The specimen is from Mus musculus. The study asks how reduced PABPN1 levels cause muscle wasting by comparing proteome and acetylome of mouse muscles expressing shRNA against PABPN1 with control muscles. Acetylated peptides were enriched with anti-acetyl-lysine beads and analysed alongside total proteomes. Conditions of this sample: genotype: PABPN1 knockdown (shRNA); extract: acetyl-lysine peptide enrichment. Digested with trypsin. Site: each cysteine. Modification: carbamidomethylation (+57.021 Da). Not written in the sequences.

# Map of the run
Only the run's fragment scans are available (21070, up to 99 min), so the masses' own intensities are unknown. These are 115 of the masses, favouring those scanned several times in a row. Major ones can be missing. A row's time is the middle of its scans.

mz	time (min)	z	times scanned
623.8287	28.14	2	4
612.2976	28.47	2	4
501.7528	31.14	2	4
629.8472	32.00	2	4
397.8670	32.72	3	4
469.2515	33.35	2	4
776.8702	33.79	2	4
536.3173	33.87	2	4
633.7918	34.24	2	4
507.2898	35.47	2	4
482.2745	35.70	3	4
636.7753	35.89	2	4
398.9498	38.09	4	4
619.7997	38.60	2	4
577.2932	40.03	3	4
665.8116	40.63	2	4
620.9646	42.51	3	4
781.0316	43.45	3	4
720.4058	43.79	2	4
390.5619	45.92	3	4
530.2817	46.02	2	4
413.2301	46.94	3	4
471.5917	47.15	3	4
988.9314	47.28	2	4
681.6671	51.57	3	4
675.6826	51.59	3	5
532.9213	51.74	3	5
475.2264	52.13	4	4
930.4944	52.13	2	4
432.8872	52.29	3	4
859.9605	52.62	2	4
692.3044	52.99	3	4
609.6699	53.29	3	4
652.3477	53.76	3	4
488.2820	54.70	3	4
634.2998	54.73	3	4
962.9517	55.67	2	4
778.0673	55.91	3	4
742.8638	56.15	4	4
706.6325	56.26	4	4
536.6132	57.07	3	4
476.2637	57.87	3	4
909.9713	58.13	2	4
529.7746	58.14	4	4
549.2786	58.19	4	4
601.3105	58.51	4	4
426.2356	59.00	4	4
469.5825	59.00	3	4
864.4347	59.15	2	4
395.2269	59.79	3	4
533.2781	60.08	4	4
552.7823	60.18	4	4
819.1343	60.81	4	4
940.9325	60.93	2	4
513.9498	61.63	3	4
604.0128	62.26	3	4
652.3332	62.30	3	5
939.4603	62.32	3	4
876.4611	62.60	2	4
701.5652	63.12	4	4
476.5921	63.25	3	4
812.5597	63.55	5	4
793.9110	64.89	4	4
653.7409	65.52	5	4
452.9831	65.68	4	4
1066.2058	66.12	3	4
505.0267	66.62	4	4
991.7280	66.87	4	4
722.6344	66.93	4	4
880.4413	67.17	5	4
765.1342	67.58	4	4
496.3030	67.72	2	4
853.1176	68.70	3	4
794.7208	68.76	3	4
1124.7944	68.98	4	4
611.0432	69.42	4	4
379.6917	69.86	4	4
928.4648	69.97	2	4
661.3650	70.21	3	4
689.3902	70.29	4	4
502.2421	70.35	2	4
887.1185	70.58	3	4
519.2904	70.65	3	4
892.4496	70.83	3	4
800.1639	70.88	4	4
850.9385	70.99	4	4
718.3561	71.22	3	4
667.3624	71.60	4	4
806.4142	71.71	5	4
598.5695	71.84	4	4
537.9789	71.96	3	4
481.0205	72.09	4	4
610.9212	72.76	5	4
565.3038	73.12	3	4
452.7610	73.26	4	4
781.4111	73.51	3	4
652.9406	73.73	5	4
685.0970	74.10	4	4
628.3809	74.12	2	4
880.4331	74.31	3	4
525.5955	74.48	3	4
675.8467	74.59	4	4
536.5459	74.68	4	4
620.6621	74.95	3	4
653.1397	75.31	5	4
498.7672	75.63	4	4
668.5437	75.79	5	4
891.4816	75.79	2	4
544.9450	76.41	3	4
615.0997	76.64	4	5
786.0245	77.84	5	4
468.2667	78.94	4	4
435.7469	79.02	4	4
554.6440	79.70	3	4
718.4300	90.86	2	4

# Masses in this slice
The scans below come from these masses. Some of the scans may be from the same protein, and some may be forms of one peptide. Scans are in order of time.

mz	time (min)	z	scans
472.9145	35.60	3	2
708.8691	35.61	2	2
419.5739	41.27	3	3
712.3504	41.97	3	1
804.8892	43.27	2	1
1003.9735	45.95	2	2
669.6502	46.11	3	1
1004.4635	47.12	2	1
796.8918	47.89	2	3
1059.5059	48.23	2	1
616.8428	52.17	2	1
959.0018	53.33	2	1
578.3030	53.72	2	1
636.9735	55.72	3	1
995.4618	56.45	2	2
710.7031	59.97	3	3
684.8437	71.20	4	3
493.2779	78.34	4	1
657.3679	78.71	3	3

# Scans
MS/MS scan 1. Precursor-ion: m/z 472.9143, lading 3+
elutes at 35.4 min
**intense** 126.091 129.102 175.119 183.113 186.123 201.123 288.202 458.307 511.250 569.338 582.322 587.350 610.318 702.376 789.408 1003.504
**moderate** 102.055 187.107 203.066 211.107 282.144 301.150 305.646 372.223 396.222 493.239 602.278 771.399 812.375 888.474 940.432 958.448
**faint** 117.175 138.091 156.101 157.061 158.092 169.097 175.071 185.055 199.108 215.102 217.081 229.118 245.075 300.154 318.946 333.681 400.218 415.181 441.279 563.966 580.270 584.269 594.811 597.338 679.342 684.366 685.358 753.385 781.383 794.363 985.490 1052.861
Putative IDs:
1. EVGKDVSDEK(ac)LR 99%
Ion assignments: 702.376: y5 | 587.350: y4 | 458.307: y3 | 511.250: b5-H2O | 288.202: y2 | 789.408: y6 | 610.318: b6-H2O | 175.119: y1 | 1003.504: y8 | 201.123: a2 | 126.091: K(ac)-NH3 immonium | 186.123: int(GK) | 569.338: y4-H2O | 211.107: b2-H2O | 888.474: y7 | 102.055: a1 | 301.150: int(GKD) | 771.399: y6-H2O | 812.375: b8-H2O | 187.107: int(VS) | 282.144: int(EK(ac)-H2O) | 396.222: b4-H2O | 203.066: int(SD) | 985.490: y8-H2O | 684.366: y5-H2O | 400.218: int(VGKD) | 185.055: int(SD-H2O) | 199.108: b4-NH3^2+ | 594.811: y10^2+ | 441.279: y3-NH3 | 229.118: b2 | 175.071: int(SD-CO) | 169.097: int(VS-H2O) | 300.154: int(EK(ac)) | 217.081: int(DE-CO) | 158.092: y1-NH3 | 415.181: int(DEK(ac)) | 215.102: int(DV) | 245.075: int(DE)

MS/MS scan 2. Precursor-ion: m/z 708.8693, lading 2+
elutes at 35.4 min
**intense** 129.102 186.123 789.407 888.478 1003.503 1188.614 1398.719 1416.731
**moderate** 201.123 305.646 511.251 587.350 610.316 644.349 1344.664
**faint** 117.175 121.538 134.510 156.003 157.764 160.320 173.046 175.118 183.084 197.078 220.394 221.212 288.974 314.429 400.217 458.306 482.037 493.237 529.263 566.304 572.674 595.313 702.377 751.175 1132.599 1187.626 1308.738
Same neutral mass as scan 1, in a different charge state and at about the same time. The peaks in common include scan 1's y1, y3, y4, y5, y6, y7 and y8.
Putative IDs:
1. EVGKDVSDEK(ac)LR 99%
Ion assignments: 1003.503: y8 | 789.407: y6 | 1188.614: y10 | 1416.731: p | 888.478: y7 | 186.123: int(GK) | 587.350: y4 | 201.123: a2 | 511.251: b5-H2O | 610.316: b6-H2O | 644.349: y11^2+ | 400.217: int(VGKD) | 175.118: y1 | 702.377: y5 | 566.304: y9^2+ | 458.306: y3 | 529.263: b5

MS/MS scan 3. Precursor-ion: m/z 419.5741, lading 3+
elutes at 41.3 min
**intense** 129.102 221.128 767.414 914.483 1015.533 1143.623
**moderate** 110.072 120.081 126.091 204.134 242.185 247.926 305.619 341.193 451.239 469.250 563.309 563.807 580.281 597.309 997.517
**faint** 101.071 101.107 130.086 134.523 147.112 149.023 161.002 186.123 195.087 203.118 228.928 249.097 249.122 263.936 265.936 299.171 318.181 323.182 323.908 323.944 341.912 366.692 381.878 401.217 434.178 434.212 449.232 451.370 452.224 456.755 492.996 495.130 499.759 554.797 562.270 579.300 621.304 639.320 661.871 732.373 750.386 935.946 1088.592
Putative IDs:
1. IKTFK(ac)QQHGK 99%
Ion assignments: 129.102: y1-H2O | 1015.533: y8 | 767.414: y6 | 1143.623: y9 | 221.128: int(TF-CO) | 914.483: y7 | 126.091: K(ac)-NH3 immonium | 204.134: y2 | 341.193: y3 | 997.517: y8-H2O | 580.281: y5-NH3 | 597.309: y5 | 110.072: H immonium | 563.807: y9-NH3^2+ | 120.081: F immonium | 469.250: y4 | 563.309: y9-H2O^2+ | 451.239: y4-H2O | 242.185: b2 | 452.224: y4-NH3 | 249.122: int(TF) | 195.087: int(HG) | 318.181: int(FK(ac)) | 186.123: y2-H2O | 299.171: int(K(ac)Q) | 147.112: y1 | 750.386: y6-NH3 | 323.182: y3-H2O | 101.071: Q immonium | 130.086: y1-NH3 | 449.232: y7-NH3^2+ | 381.878: y9^3+ | 499.759: y8-NH3^2+ | 101.107: K immonium

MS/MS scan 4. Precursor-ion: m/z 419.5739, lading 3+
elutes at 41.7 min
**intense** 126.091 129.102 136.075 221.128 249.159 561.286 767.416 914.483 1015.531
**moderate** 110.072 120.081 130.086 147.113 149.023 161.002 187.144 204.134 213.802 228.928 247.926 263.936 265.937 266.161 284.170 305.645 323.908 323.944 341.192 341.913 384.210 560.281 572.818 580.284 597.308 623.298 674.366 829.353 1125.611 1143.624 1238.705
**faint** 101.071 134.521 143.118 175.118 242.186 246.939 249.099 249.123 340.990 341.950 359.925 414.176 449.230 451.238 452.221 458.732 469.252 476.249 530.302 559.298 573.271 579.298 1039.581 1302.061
The same precursor as scan 3 and at about the same time. The peaks in common include scan 3's y2, y3, y4, y5, y6, y7, y8 and y9.
Putative IDs:
1. IKTFK(ac)QQHGK 99%
Ion assignments: 129.102: y1-H2O | 126.091: K(ac)-NH3 immonium | 767.416: y6 | 1015.531: y8 | 914.483: y7 | 1143.624: y9 | 341.192: y3 | 204.134: y2 | 110.072: H immonium | 580.284: y5-NH3 | 384.210: y6^2+ | 120.081: F immonium | 597.308: y5 | 147.113: y1 | 130.086: y1-NH3 | 1125.611: y9-H2O | 451.238: y4-H2O | 449.230: y7-NH3^2+ | 242.186: b2 | 469.252: y4 | 452.221: y4-NH3 | 143.118: K(ac) immonium | 101.071: Q immonium

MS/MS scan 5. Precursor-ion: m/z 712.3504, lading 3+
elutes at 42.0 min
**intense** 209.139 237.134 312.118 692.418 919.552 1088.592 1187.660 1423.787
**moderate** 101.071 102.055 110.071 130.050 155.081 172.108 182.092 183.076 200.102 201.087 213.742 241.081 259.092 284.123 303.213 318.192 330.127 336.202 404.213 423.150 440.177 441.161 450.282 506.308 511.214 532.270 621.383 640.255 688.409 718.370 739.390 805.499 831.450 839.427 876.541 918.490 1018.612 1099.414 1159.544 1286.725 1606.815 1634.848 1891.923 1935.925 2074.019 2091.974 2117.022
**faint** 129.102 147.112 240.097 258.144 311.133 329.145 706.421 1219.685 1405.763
Putative IDs:
1. QAEEAEEQANTNLSK(ac)FRK 90%
Ion assignments: 312.118: b3-NH3 | 183.076: b2-NH3 | 102.055: E immonium | 450.282: y3 | 441.161: b4-NH3 | 172.108: a2 | 839.427: y14^2+ | 1606.815: y13 | 739.390: y12^2+ | 101.071: a1 | 440.177: b4-H2O | 1935.925: y16 | 200.102: b2 | 511.214: b5-H2O | 303.213: y2 | 640.255: b6-H2O | 182.092: b2-H2O | 129.102: y1-H2O | 311.133: b3-H2O | 329.145: b3 | 147.112: y1

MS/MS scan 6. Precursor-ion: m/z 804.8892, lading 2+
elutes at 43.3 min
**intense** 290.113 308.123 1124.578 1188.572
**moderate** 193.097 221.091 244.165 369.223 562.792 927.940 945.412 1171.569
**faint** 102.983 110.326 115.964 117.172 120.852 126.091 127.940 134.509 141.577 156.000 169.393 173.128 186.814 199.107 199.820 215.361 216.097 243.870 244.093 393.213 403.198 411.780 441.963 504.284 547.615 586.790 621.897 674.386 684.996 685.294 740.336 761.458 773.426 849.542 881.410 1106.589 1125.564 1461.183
Putative IDs:
1. GYSIPECQK(ac)M(ox)LPK 99%
Ion assignments: 1188.572: y9 | 1124.578: y9-CH4SO | 290.113: b3-H2O | 308.123: b3 | 221.091: b2 | 193.097: a2 | 244.165: y2 | 403.198: b4-H2O | 685.294: int(PECQK(ac)) | 504.284: y4 | 393.213: y6-NH3^2+ | 674.386: y5 | 126.091: K(ac)-NH3 immonium

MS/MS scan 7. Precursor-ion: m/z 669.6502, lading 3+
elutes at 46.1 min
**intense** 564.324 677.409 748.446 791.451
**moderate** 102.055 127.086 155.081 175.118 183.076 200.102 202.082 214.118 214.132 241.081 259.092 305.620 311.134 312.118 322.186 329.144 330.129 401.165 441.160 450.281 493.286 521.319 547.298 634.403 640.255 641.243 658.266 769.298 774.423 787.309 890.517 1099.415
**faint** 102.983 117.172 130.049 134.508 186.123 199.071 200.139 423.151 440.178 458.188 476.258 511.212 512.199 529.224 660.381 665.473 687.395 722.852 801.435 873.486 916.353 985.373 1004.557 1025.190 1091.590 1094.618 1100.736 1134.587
Relative to scan 5, this peptide measures about 128.10 Da lighter. Recurring here: scan 5's b2 and b3. Shifted by that mass: scan 5's y2 to 175.118 (y1 here), y3 to 322.186 (y2 here).
Putative IDs:
1. QAEEAEEQANTNLSK(ac)FR 99%
Ion assignments: 322.186: y2 | 102.055: E immonium | 312.118: b3-NH3 | 441.160: b4-NH3 | 658.266: b6 | 787.309: b7 | 330.129: int(AEE) | 640.255: b6-H2O | 175.118: y1 | 401.165: int(AEEA) | 641.243: b6-NH3 | 183.076: b2-NH3 | 329.144: b3 | 311.134: b3-H2O | 200.102: b2 | 769.298: b7-H2O | 512.199: b5-NH3 | 529.224: b5 | 458.188: b4 | 440.178: b4-H2O | 511.212: b5-H2O

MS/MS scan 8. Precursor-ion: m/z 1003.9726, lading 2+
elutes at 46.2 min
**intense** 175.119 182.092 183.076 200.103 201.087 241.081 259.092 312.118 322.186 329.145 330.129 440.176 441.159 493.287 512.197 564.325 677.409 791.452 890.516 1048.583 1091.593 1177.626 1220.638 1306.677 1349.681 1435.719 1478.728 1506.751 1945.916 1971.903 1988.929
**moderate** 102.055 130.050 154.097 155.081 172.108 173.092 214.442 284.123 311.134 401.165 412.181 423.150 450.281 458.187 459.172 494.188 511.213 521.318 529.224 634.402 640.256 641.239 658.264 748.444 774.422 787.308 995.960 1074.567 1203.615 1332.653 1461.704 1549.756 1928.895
The same neutral mass as scan 7, at another charge and at about the same time. Shared peaks include scan 7's b2, b3, b4, b5, b6, b7, y1 and y2.
Putative IDs:
1. QAEEAEEQANTNLSK(ac)FR 99%
Ion assignments: 312.118: b3-NH3 | 1220.638: y10 | 1349.681: y11 | 441.159: b4-NH3 | 322.186: y2 | 259.092: int(EE) | 329.145: b3 | 1478.728: y12 | 330.129: int(AEE) | 241.081: int(EE-H2O) | 512.197: b5-NH3 | 200.103: b2 | 440.176: b4-H2O | 175.119: y1 | 201.087: int(AE) | 183.076: b2-NH3 | 182.092: b2-H2O | 311.134: b3-H2O | 1074.567: y9-H2O | 641.239: b6-NH3 | 1203.615: y10-NH3 | 1332.653: y11-NH3 | 102.055: E immonium | 1549.756: y13 | 458.187: b4 | 172.108: a2 | 459.172: int(EEAE) | 511.213: b5-H2O | 640.256: b6-H2O | 529.224: b5 | 1461.704: y12-NH3 | 401.165: int(AEEA) | 173.092: int(AE-CO) | 787.308: b7 | 658.264: b6

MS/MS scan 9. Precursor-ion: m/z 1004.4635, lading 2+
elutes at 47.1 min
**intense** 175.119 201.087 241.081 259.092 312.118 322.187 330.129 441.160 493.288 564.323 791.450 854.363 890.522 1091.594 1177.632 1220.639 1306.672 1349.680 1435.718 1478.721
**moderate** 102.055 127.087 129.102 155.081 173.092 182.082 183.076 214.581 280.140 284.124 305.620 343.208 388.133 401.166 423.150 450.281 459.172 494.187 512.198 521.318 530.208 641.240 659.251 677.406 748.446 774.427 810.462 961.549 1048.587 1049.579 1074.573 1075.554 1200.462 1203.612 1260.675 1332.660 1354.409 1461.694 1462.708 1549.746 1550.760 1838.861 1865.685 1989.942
Relative to scan 8, the neutral mass is about 0.98 Da heavier. Recurring here: that scan's y1, y2, y10, y11, y12 and y13. Shifted by that mass: scan 8's b2 to 201.087, b3 to 330.129, b4 to 459.172, b5 to 530.208, b6 to 659.251.
Putative IDs:
1. Q(deam)AEEAEEQANTNLSK(ac)FR 90%
Ion assignments: 312.118: b3-H2O | 330.129: b3 | 1220.639: y10 | 322.187: y2 | 441.160: b4-H2O | 201.087: b2 | 259.092: int(EE) | 1349.680: y11 | 241.081: int(EE-H2O) | 1478.721: y12 | 175.119: y1 | 459.172: b4 | 183.076: b2-H2O | 102.055: a1 | 1203.612: y10-NH3 | 512.198: b5-H2O | 530.208: b5 | 659.251: b6 | 641.240: b6-H2O | 1074.573: y9-H2O | 1332.660: y11-NH3 | 173.092: a2 | 401.166: int(AEEA) | 1075.554: y9-NH3 | 1462.708: y12-NH3 13C | 1461.694: y12-NH3 | 1549.746: y13

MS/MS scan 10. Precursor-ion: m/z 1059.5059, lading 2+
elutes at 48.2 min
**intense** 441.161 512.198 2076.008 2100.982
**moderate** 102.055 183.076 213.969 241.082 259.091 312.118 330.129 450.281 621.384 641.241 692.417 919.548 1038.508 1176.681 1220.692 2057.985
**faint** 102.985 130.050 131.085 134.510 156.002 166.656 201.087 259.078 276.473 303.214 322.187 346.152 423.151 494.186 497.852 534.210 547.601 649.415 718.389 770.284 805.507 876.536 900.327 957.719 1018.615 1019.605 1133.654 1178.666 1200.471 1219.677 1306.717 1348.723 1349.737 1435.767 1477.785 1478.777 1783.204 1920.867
Against scan 5, this peptide measures about 17.03 Da lighter. The peaks in common include scan 5's y2 and y3. Shifted by that mass: that scan's b2 to 183.076, b3 to 312.118.
Putative IDs:
1. (pyro)-QAEEAEEQANTNLSK(ac)FRK 99%
Ion assignments: 441.161: b4 | 512.198: b5 | 312.118: b3 | 330.129: int(AEE) | 641.241: b6 | 450.281: y3 | 183.076: b2 | 102.055: E immonium | 1478.777: y12 13C | 423.151: b4-H2O | 494.186: b5-H2O | 1348.723: y11 | 1477.785: y12 | 303.214: y2 | 770.284: b7

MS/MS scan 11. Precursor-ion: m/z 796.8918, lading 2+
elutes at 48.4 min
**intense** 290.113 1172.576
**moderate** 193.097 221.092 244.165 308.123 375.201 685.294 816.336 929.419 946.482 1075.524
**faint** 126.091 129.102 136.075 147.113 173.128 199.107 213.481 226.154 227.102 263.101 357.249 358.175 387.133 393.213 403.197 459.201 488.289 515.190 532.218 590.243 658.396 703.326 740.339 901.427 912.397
Relative to scan 6, the neutral mass is about 15.99 Da lighter. Shared peaks include that scan's b2, b3 and y2. Shifted by that mass: scan 6's y4 to 488.289, y5 to 658.396, y9 to 1172.576.
Putative IDs:
1. GYSIPECQK(ac)MLPK 99%
Ion assignments: 1172.576: y9 | 290.113: b3-H2O | 308.123: b3 | 244.165: y2 | 816.336: int(PECQK(ac)M) | 221.092: b2 | 193.097: a2 | 946.482: y7 | 685.294: int(PECQK(ac)) | 1075.524: y8 | 403.197: b4-H2O | 515.190: int(PECQ) | 136.075: Y immonium | 387.133: int(PEC) | 357.249: y3 | 459.201: int(CQK(ac)) | 658.396: y5 | 227.102: int(PE) | 226.154: y2-H2O | 590.243: int(CQK(ac)M) | 488.289: y4 | 199.107: int(PE-CO) | 129.102: y1-H2O | 147.113: y1 | 126.091: K(ac)-NH3 immonium

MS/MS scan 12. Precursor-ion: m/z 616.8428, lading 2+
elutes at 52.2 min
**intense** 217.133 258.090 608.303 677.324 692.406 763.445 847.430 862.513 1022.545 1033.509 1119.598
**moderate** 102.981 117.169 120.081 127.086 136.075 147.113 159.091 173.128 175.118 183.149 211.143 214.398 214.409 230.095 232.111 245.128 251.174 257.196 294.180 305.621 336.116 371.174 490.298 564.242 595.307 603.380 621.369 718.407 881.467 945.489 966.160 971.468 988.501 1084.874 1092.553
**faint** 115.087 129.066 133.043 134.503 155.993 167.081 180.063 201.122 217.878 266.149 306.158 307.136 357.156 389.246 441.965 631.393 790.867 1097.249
Putative IDs:
1. LPCVAAK(ac)IYR 99%
Ion assignments: 1022.545: y8 | 862.513: y7 | 763.445: y6 | 1119.598: y9 | 258.090: int(PC) | 692.406: y5 | 175.118: y1 | 230.095: int(PC-CO) | 136.075: Y immonium | 371.174: b3 | 183.149: a2 | 621.369: y4 | 211.143: b2 | 357.156: int(PCV) | 133.043: C(cam) immonium

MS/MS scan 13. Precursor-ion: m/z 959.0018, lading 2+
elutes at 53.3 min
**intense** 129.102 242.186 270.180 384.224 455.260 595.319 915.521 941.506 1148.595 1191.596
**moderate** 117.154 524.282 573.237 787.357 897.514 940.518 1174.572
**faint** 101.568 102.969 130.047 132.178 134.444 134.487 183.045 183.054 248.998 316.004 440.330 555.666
Putative IDs: not identified

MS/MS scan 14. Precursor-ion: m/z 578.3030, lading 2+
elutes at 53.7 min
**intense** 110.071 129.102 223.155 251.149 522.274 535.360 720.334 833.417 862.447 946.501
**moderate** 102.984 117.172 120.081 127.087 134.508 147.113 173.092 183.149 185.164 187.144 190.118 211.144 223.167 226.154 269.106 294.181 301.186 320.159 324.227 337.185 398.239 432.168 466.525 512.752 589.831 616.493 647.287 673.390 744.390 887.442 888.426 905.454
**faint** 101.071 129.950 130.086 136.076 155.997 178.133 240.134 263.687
Putative IDs:
1. HLPK(ac)DPMFK isolated at M+1 99%
Ion assignments: 223.155: a2 | 251.149: b2 | 129.102: y1-H2O | 110.071: H immonium | 522.274: y4 | 294.181: y2 | 120.081: F immonium | 147.113: y1 | 887.442: y7-NH3 | 130.086: y1-NH3

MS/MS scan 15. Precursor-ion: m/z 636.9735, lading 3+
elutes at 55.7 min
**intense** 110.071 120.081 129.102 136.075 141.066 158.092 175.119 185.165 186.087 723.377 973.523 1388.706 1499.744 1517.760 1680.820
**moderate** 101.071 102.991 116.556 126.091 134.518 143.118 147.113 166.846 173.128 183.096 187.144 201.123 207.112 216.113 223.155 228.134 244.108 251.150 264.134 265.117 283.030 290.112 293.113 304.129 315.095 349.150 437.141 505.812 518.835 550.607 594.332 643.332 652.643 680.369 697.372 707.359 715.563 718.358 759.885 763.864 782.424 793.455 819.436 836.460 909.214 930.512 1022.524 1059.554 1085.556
Putative IDs:
1. NAYEESLEHLETFK(carb)R 85%
Ion assignments: 136.075: Y immonium | 158.092: a2 | 110.071: H immonium | 186.087: b2 | 723.377: y5 | 175.119: y1 | 120.081: F immonium | 973.523: y7 | 349.150: b3 | 836.460: y6 | 293.113: int(YE) | 265.117: int(YE-CO) | 173.128: int(SL-CO) | 819.436: y6-NH3 | 707.359: y11-H2O^2+ | 251.150: int(HL) | 223.155: int(HL-CO) | 594.332: y4 | 201.123: int(SL) | 643.332: y10-NH3^2+

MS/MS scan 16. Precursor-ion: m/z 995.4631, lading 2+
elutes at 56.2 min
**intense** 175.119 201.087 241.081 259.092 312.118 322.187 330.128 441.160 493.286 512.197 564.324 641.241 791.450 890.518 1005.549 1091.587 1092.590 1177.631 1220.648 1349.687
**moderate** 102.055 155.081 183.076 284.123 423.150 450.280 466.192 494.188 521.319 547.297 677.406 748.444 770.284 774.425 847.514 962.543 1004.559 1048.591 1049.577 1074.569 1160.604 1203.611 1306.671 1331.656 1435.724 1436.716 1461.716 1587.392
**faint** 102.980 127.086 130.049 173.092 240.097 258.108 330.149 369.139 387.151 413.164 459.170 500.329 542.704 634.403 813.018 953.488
Relative to scan 7, this peptide measures about 17.02 Da lighter. The peaks in common include scan 7's y1 and y2. Moved by the same mass: scan 7's b3 to 312.118, b4 to 441.160, b5 to 512.197, b6 to 641.241, b7 to 770.284.
Putative IDs:
1. (pyro)-QAEEAEEQANTNLSK(ac)FR 99%
Ion assignments: 312.118: b3 | 441.160: b4 | 512.197: b5 | 322.187: y2 | 259.092: int(EE) | 330.128: int(AEE) | 1220.648: y10 | 241.081: int(EE-H2O) | 1092.590: y9 | 1349.687: y11 | 641.241: b6 | 201.087: int(AE) | 175.119: y1 | 102.055: E immonium | 183.076: b2 | 423.150: b4-H2O | 1203.611: y10-NH3 | 1331.656: y11-H2O | 494.188: b5-H2O | 770.284: b7 | 1074.569: y9-H2O | 284.123: a3 | 155.081: a2 | 459.170: int(EEAE) | 413.164: a4 | 173.092: int(AE-CO) | 369.139: int(EEQ-H2O) | 240.097: int(EQ-H2O) | 258.108: int(EQ) | 387.151: int(EEQ)

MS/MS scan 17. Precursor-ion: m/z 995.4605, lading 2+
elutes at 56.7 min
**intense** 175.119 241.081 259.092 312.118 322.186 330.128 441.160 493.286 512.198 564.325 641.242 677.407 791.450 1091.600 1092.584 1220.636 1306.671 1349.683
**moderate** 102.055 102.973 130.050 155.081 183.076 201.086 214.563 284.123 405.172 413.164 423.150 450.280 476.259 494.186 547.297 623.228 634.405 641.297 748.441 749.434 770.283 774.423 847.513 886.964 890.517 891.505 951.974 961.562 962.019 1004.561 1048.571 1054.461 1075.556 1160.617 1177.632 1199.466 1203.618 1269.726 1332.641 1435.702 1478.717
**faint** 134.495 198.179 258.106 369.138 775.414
Same precursor as scan 16 and at about the same time. Recurring here: scan 16's b5, b6, b7, y1, y2, y9, y10 and y11.
Putative IDs:
1. (pyro)-QAEEAEEQANTNLSK(ac)FR 99%
Ion assignments: 441.160: b4 | 312.118: b3 | 259.092: int(EE) | 512.198: b5 | 1220.636: y10 | 330.128: int(AEE) | 322.186: y2 | 241.081: int(EE-H2O) | 1092.584: y9 | 1349.683: y11 | 641.242: b6 | 175.119: y1 | 201.086: int(AE) | 494.186: b5-H2O | 102.055: E immonium | 183.076: b2 | 423.150: b4-H2O | 284.123: a3 | 1332.641: y11-NH3 | 1478.717: y12 | 623.228: b6-H2O | 1203.618: y10-NH3 | 155.081: a2 | 1075.556: y9-NH3 | 770.283: b7 | 413.164: a4 | 258.106: int(EQ)

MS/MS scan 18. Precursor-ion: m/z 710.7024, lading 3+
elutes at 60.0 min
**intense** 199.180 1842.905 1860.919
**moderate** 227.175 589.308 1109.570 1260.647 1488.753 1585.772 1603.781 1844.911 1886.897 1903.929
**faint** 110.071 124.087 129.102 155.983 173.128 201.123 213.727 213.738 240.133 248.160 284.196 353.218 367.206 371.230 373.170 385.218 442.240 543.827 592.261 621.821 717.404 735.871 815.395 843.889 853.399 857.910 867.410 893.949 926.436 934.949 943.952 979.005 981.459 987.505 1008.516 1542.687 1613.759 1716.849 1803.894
Putative IDs:
1. LLGSLDIDHNQYK(ac)FGHTK isolated at M+2 90%
Ion assignments: 199.180: a2 | 227.175: b2 | 589.308: y5 | 248.160: y2 | 442.240: y4 | 373.170: int(GSLD) | 110.071: H immonium | 353.218: b4-H2O | 284.196: b3 | 129.102: y1-H2O | 385.218: y3 | 367.206: y3-H2O | 371.230: b4

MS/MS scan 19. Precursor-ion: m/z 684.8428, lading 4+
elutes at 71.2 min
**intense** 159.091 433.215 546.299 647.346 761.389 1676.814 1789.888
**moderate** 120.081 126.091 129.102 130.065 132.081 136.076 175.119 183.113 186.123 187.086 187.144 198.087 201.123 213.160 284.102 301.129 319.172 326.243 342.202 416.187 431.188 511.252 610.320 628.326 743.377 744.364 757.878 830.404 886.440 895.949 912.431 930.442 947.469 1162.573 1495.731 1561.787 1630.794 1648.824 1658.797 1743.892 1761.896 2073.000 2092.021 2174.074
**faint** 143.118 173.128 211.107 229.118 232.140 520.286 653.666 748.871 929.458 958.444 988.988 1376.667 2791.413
Putative IDs:
1. EVGKDVSDEK(ac)LRDYIWNTLNSGR 99%
Ion assignments: 433.215: y4 | 159.091: W immonium | 761.389: y7 | 647.346: y6 | 546.299: y5 | 1789.888: b15 | 1676.814: b14 | 1658.797: b14-H2O | 1495.731: b13-H2O | 1761.896: a15 | 743.377: y7-H2O | 201.123: a2 | 1648.824: a14 | 930.442: y8-NH3 | 744.364: y7-NH3 | 319.172: y3 | 136.076: Y immonium | 886.440: b15-H2O^2+ | 186.123: int(GK) | 947.469: y8 | 126.091: K(ac)-NH3 immonium | 511.252: b5-H2O | 416.187: y4-NH3 | 628.326: b6 | 610.320: b6-H2O | 2073.000: b17-NH3 | 301.129: int(WN) | 2092.021: y17-NH3 | 175.119: y1 | 748.871: b13-NH3^2+ | 929.458: y8-H2O | 229.118: b2 | 211.107: b2-H2O | 143.118: K(ac) immonium | 232.140: y2

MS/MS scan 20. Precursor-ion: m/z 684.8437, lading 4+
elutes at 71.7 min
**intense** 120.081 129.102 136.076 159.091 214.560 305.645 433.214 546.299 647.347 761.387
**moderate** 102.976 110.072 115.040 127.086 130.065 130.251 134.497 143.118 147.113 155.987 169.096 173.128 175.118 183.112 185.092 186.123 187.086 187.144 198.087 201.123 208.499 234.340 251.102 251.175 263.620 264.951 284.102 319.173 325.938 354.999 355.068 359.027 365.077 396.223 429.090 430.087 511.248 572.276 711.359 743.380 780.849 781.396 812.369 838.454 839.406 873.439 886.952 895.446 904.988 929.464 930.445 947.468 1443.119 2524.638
The same precursor as scan 19 and at about the same time. Recurring here: scan 19's y1, y3, y4, y5, y6, y7 and y8.
Putative IDs:
1. EVGKDVSDEK(ac)LRDYIWNTLNSGR 90%
Ion assignments: 159.091: W immonium | 433.214: y4 | 647.347: y6 | 136.076: Y immonium | 761.387: y7 | 546.299: y5 | 201.123: a2 | 319.173: y3 | 743.380: y7-H2O | 511.248: b5-H2O | 895.446: b15^2+ | 186.123: int(GK) | 175.118: y1 | 929.464: y8-H2O | 930.445: y8-NH3 | 396.223: b4-H2O | 812.369: b8-H2O | 947.468: y8 | 143.118: K(ac) immonium

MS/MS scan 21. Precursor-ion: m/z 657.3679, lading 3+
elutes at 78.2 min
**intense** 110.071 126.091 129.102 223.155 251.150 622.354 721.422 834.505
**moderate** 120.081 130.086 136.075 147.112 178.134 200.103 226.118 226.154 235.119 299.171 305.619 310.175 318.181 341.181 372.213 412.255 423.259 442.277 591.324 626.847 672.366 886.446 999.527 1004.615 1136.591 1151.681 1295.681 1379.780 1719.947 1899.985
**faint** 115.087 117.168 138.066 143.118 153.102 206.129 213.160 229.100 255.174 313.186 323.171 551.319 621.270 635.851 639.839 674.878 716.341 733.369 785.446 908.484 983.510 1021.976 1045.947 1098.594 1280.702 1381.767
Putative IDs:
1. HLPKDPMFK(ac)LVAQLYK 99%
Ion assignments: 223.155: a2 | 251.150: b2 | 110.071: H immonium | 129.102: y1-H2O | 834.505: y7 | 721.422: y6 | 622.354: y5 | 126.091: K(ac)-NH3 immonium | 1379.780: y11 | 1719.947: y14 | 310.175: y2 | 1004.615: y8 | 120.081: F immonium | 1151.681: y9 | 341.181: int(PKD) | 226.154: int(PK) | 147.112: y1 | 136.075: Y immonium | 423.259: y3 | 130.086: y1-NH3 | 318.181: int(FK(ac)) | 591.324: b5 | 200.103: int(AQ) | 412.255: int(LVAQ) | 299.171: int(VAQ) | 1136.591: b9 | 229.100: int(PM) | 313.186: int(AQL) | 551.319: y4 | 716.341: int(PKDPMF) | 674.878: b11^2+ | 143.118: K(ac) immonium | 213.160: int(LV)

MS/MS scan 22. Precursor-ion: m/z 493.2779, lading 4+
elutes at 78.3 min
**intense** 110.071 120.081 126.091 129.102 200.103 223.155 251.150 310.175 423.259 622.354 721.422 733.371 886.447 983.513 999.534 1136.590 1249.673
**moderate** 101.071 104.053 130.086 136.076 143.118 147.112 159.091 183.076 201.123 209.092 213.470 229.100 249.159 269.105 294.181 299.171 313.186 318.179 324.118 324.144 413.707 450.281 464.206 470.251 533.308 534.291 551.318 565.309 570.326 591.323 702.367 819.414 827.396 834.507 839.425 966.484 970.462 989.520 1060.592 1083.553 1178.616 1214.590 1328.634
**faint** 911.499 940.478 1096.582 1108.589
Same neutral mass as scan 21, in a different charge state and at about the same time. Recurring here: scan 21's b9, y1, y2, y3, y4, y5, y6 and y7.
Putative IDs:
1. HLPKDPMFK(ac)LVAQLYK 99%
Ion assignments: 622.354: y5 | 251.150: b2 | 126.091: K(ac)-NH3 immonium | 1136.590: b9 | 223.155: a2 | 310.175: y2 | 110.071: H immonium | 721.422: y6 | 129.102: y1-H2O | 200.103: int(AQ) | 1249.673: b10 | 120.081: F immonium | 423.259: y3 | 147.112: y1 | 534.291: y4-NH3 | 313.186: int(AQL) | 551.318: y4 | 966.484: b8 | 136.076: Y immonium | 130.086: y1-NH3 | 104.053: M immonium | 834.507: y7 | 299.171: int(VAQ) | 533.308: y4-H2O | 318.179: int(FK(ac)) | 229.100: int(PM) | 591.323: b5 | 101.071: Q immonium | 143.118: K(ac) immonium | 819.414: b7 | 1108.589: a9

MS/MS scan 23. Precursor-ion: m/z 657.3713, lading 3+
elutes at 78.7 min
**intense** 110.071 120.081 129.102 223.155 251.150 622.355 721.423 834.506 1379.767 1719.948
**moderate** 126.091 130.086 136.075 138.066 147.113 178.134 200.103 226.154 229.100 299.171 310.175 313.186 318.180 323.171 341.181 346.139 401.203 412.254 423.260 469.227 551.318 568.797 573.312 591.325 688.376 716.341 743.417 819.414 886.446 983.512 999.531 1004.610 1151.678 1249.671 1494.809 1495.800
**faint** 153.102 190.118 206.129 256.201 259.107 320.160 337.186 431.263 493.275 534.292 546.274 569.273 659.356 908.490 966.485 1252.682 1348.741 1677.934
The same neutral mass as scan 22, in a different charge state and at about the same time. Recurring here: that scan's b10, y1, y2, y3, y4, y5, y6 and y7.
Putative IDs:
1. HLPKDPMFK(ac)LVAQLYK 90%
Ion assignments: 251.150: b2 | 223.155: a2 | 110.071: H immonium | 834.506: y7 | 721.423: y6 | 1719.948: y14 | 622.355: y5 | 120.081: F immonium | 129.102: y1-H2O | 1379.767: y11 | 1004.610: y8 | 126.091: K(ac)-NH3 immonium | 1151.678: y9 | 310.175: y2 | 341.181: int(PKD) | 136.075: Y immonium | 226.154: int(PK) | 147.113: y1 | 423.260: y3 | 1249.671: b10 | 591.325: b5 | 716.341: int(PKDPMF) | 551.318: y4 | 299.171: int(VAQ) | 130.086: y1-NH3 | 313.186: int(AQL) | 412.254: int(LVAQ) | 688.376: b6 | 1495.800: y12 13C | 401.203: b7-H2O^2+ | 318.180: int(FK(ac)) | 568.797: b9^2+ | 1494.809: y12 | 200.103: int(AQ) | 573.312: b5-H2O | 229.100: int(PM) | 819.414: b7 | 569.273: int(PKDPM) | 546.274: int(PMFK(ac)) | 1348.741: b11 | 659.356: int(PMFK(ac)L) | 966.485: b8 | 534.292: y4-NH3 | 431.263: int(FK(ac)L)

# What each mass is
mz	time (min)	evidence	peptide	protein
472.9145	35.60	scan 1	EVGKDVSDEK(ac)LR	Cs
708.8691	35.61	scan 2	EVGKDVSDEK(ac)LR	Cs
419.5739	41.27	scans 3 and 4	IKTFK(ac)QQHGK	Cs
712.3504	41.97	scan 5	QAEEAEEQANTNLSK(ac)FRK	Myh6 (or a close relative)
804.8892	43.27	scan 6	GYSIPECQK(ac)M(ox)LPK	Cs
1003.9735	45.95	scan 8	QAEEAEEQANTNLSK(ac)FR	Myh6 (or a close relative)
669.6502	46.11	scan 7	QAEEAEEQANTNLSK(ac)FR	Myh6 (or a close relative)
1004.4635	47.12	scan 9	Q(deam)AEEAEEQANTNLSK(ac)FR	Myh6 (or a close relative)
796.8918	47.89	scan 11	GYSIPECQK(ac)MLPK	Cs
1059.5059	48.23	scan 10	(pyro)-QAEEAEEQANTNLSK(ac)FRK	Myh6 (or a close relative)
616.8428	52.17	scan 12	LPCVAAK(ac)IYR	Cs
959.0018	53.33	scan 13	not assigned	-
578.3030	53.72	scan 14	HLPK(ac)DPMFK isolated at M+1	Cs
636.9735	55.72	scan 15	NAYEESLEHLETFK(carb)R	Myh6 (or a close relative)
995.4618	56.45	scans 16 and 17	(pyro)-QAEEAEEQANTNLSK(ac)FR	Myh6 (or a close relative)
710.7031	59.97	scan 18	LLGSLDIDHNQYK(ac)FGHTK isolated at M+2	Myh6 (or a close relative)
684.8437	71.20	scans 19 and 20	EVGKDVSDEK(ac)LRDYIWNTLNSGR	Cs
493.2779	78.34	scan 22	HLPKDPMFK(ac)LVAQLYK	Cs
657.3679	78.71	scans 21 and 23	HLPKDPMFK(ac)LVAQLYK	Cs

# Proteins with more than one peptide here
- Scans 1, 2, 3, 4, 6, 11, 12, 14, 19, 20, 21, 22 and 23: 7 peptides of Citrate synthase, mitochondrial (Cs, Q9CZU6). These scans cover residues 48-57, 95-107, 209-218, 318-340 and 367-382 of its 464 residues.
- Scans 5, 7, 8, 9, 10, 15, 16, 17 and 18: 4 peptides of Myosin-6 (Myh6, Q02566). These scans cover residues 747-764, 1488-1502 and 1883-1900 of its 1938 residues. Each could also come from a close relative.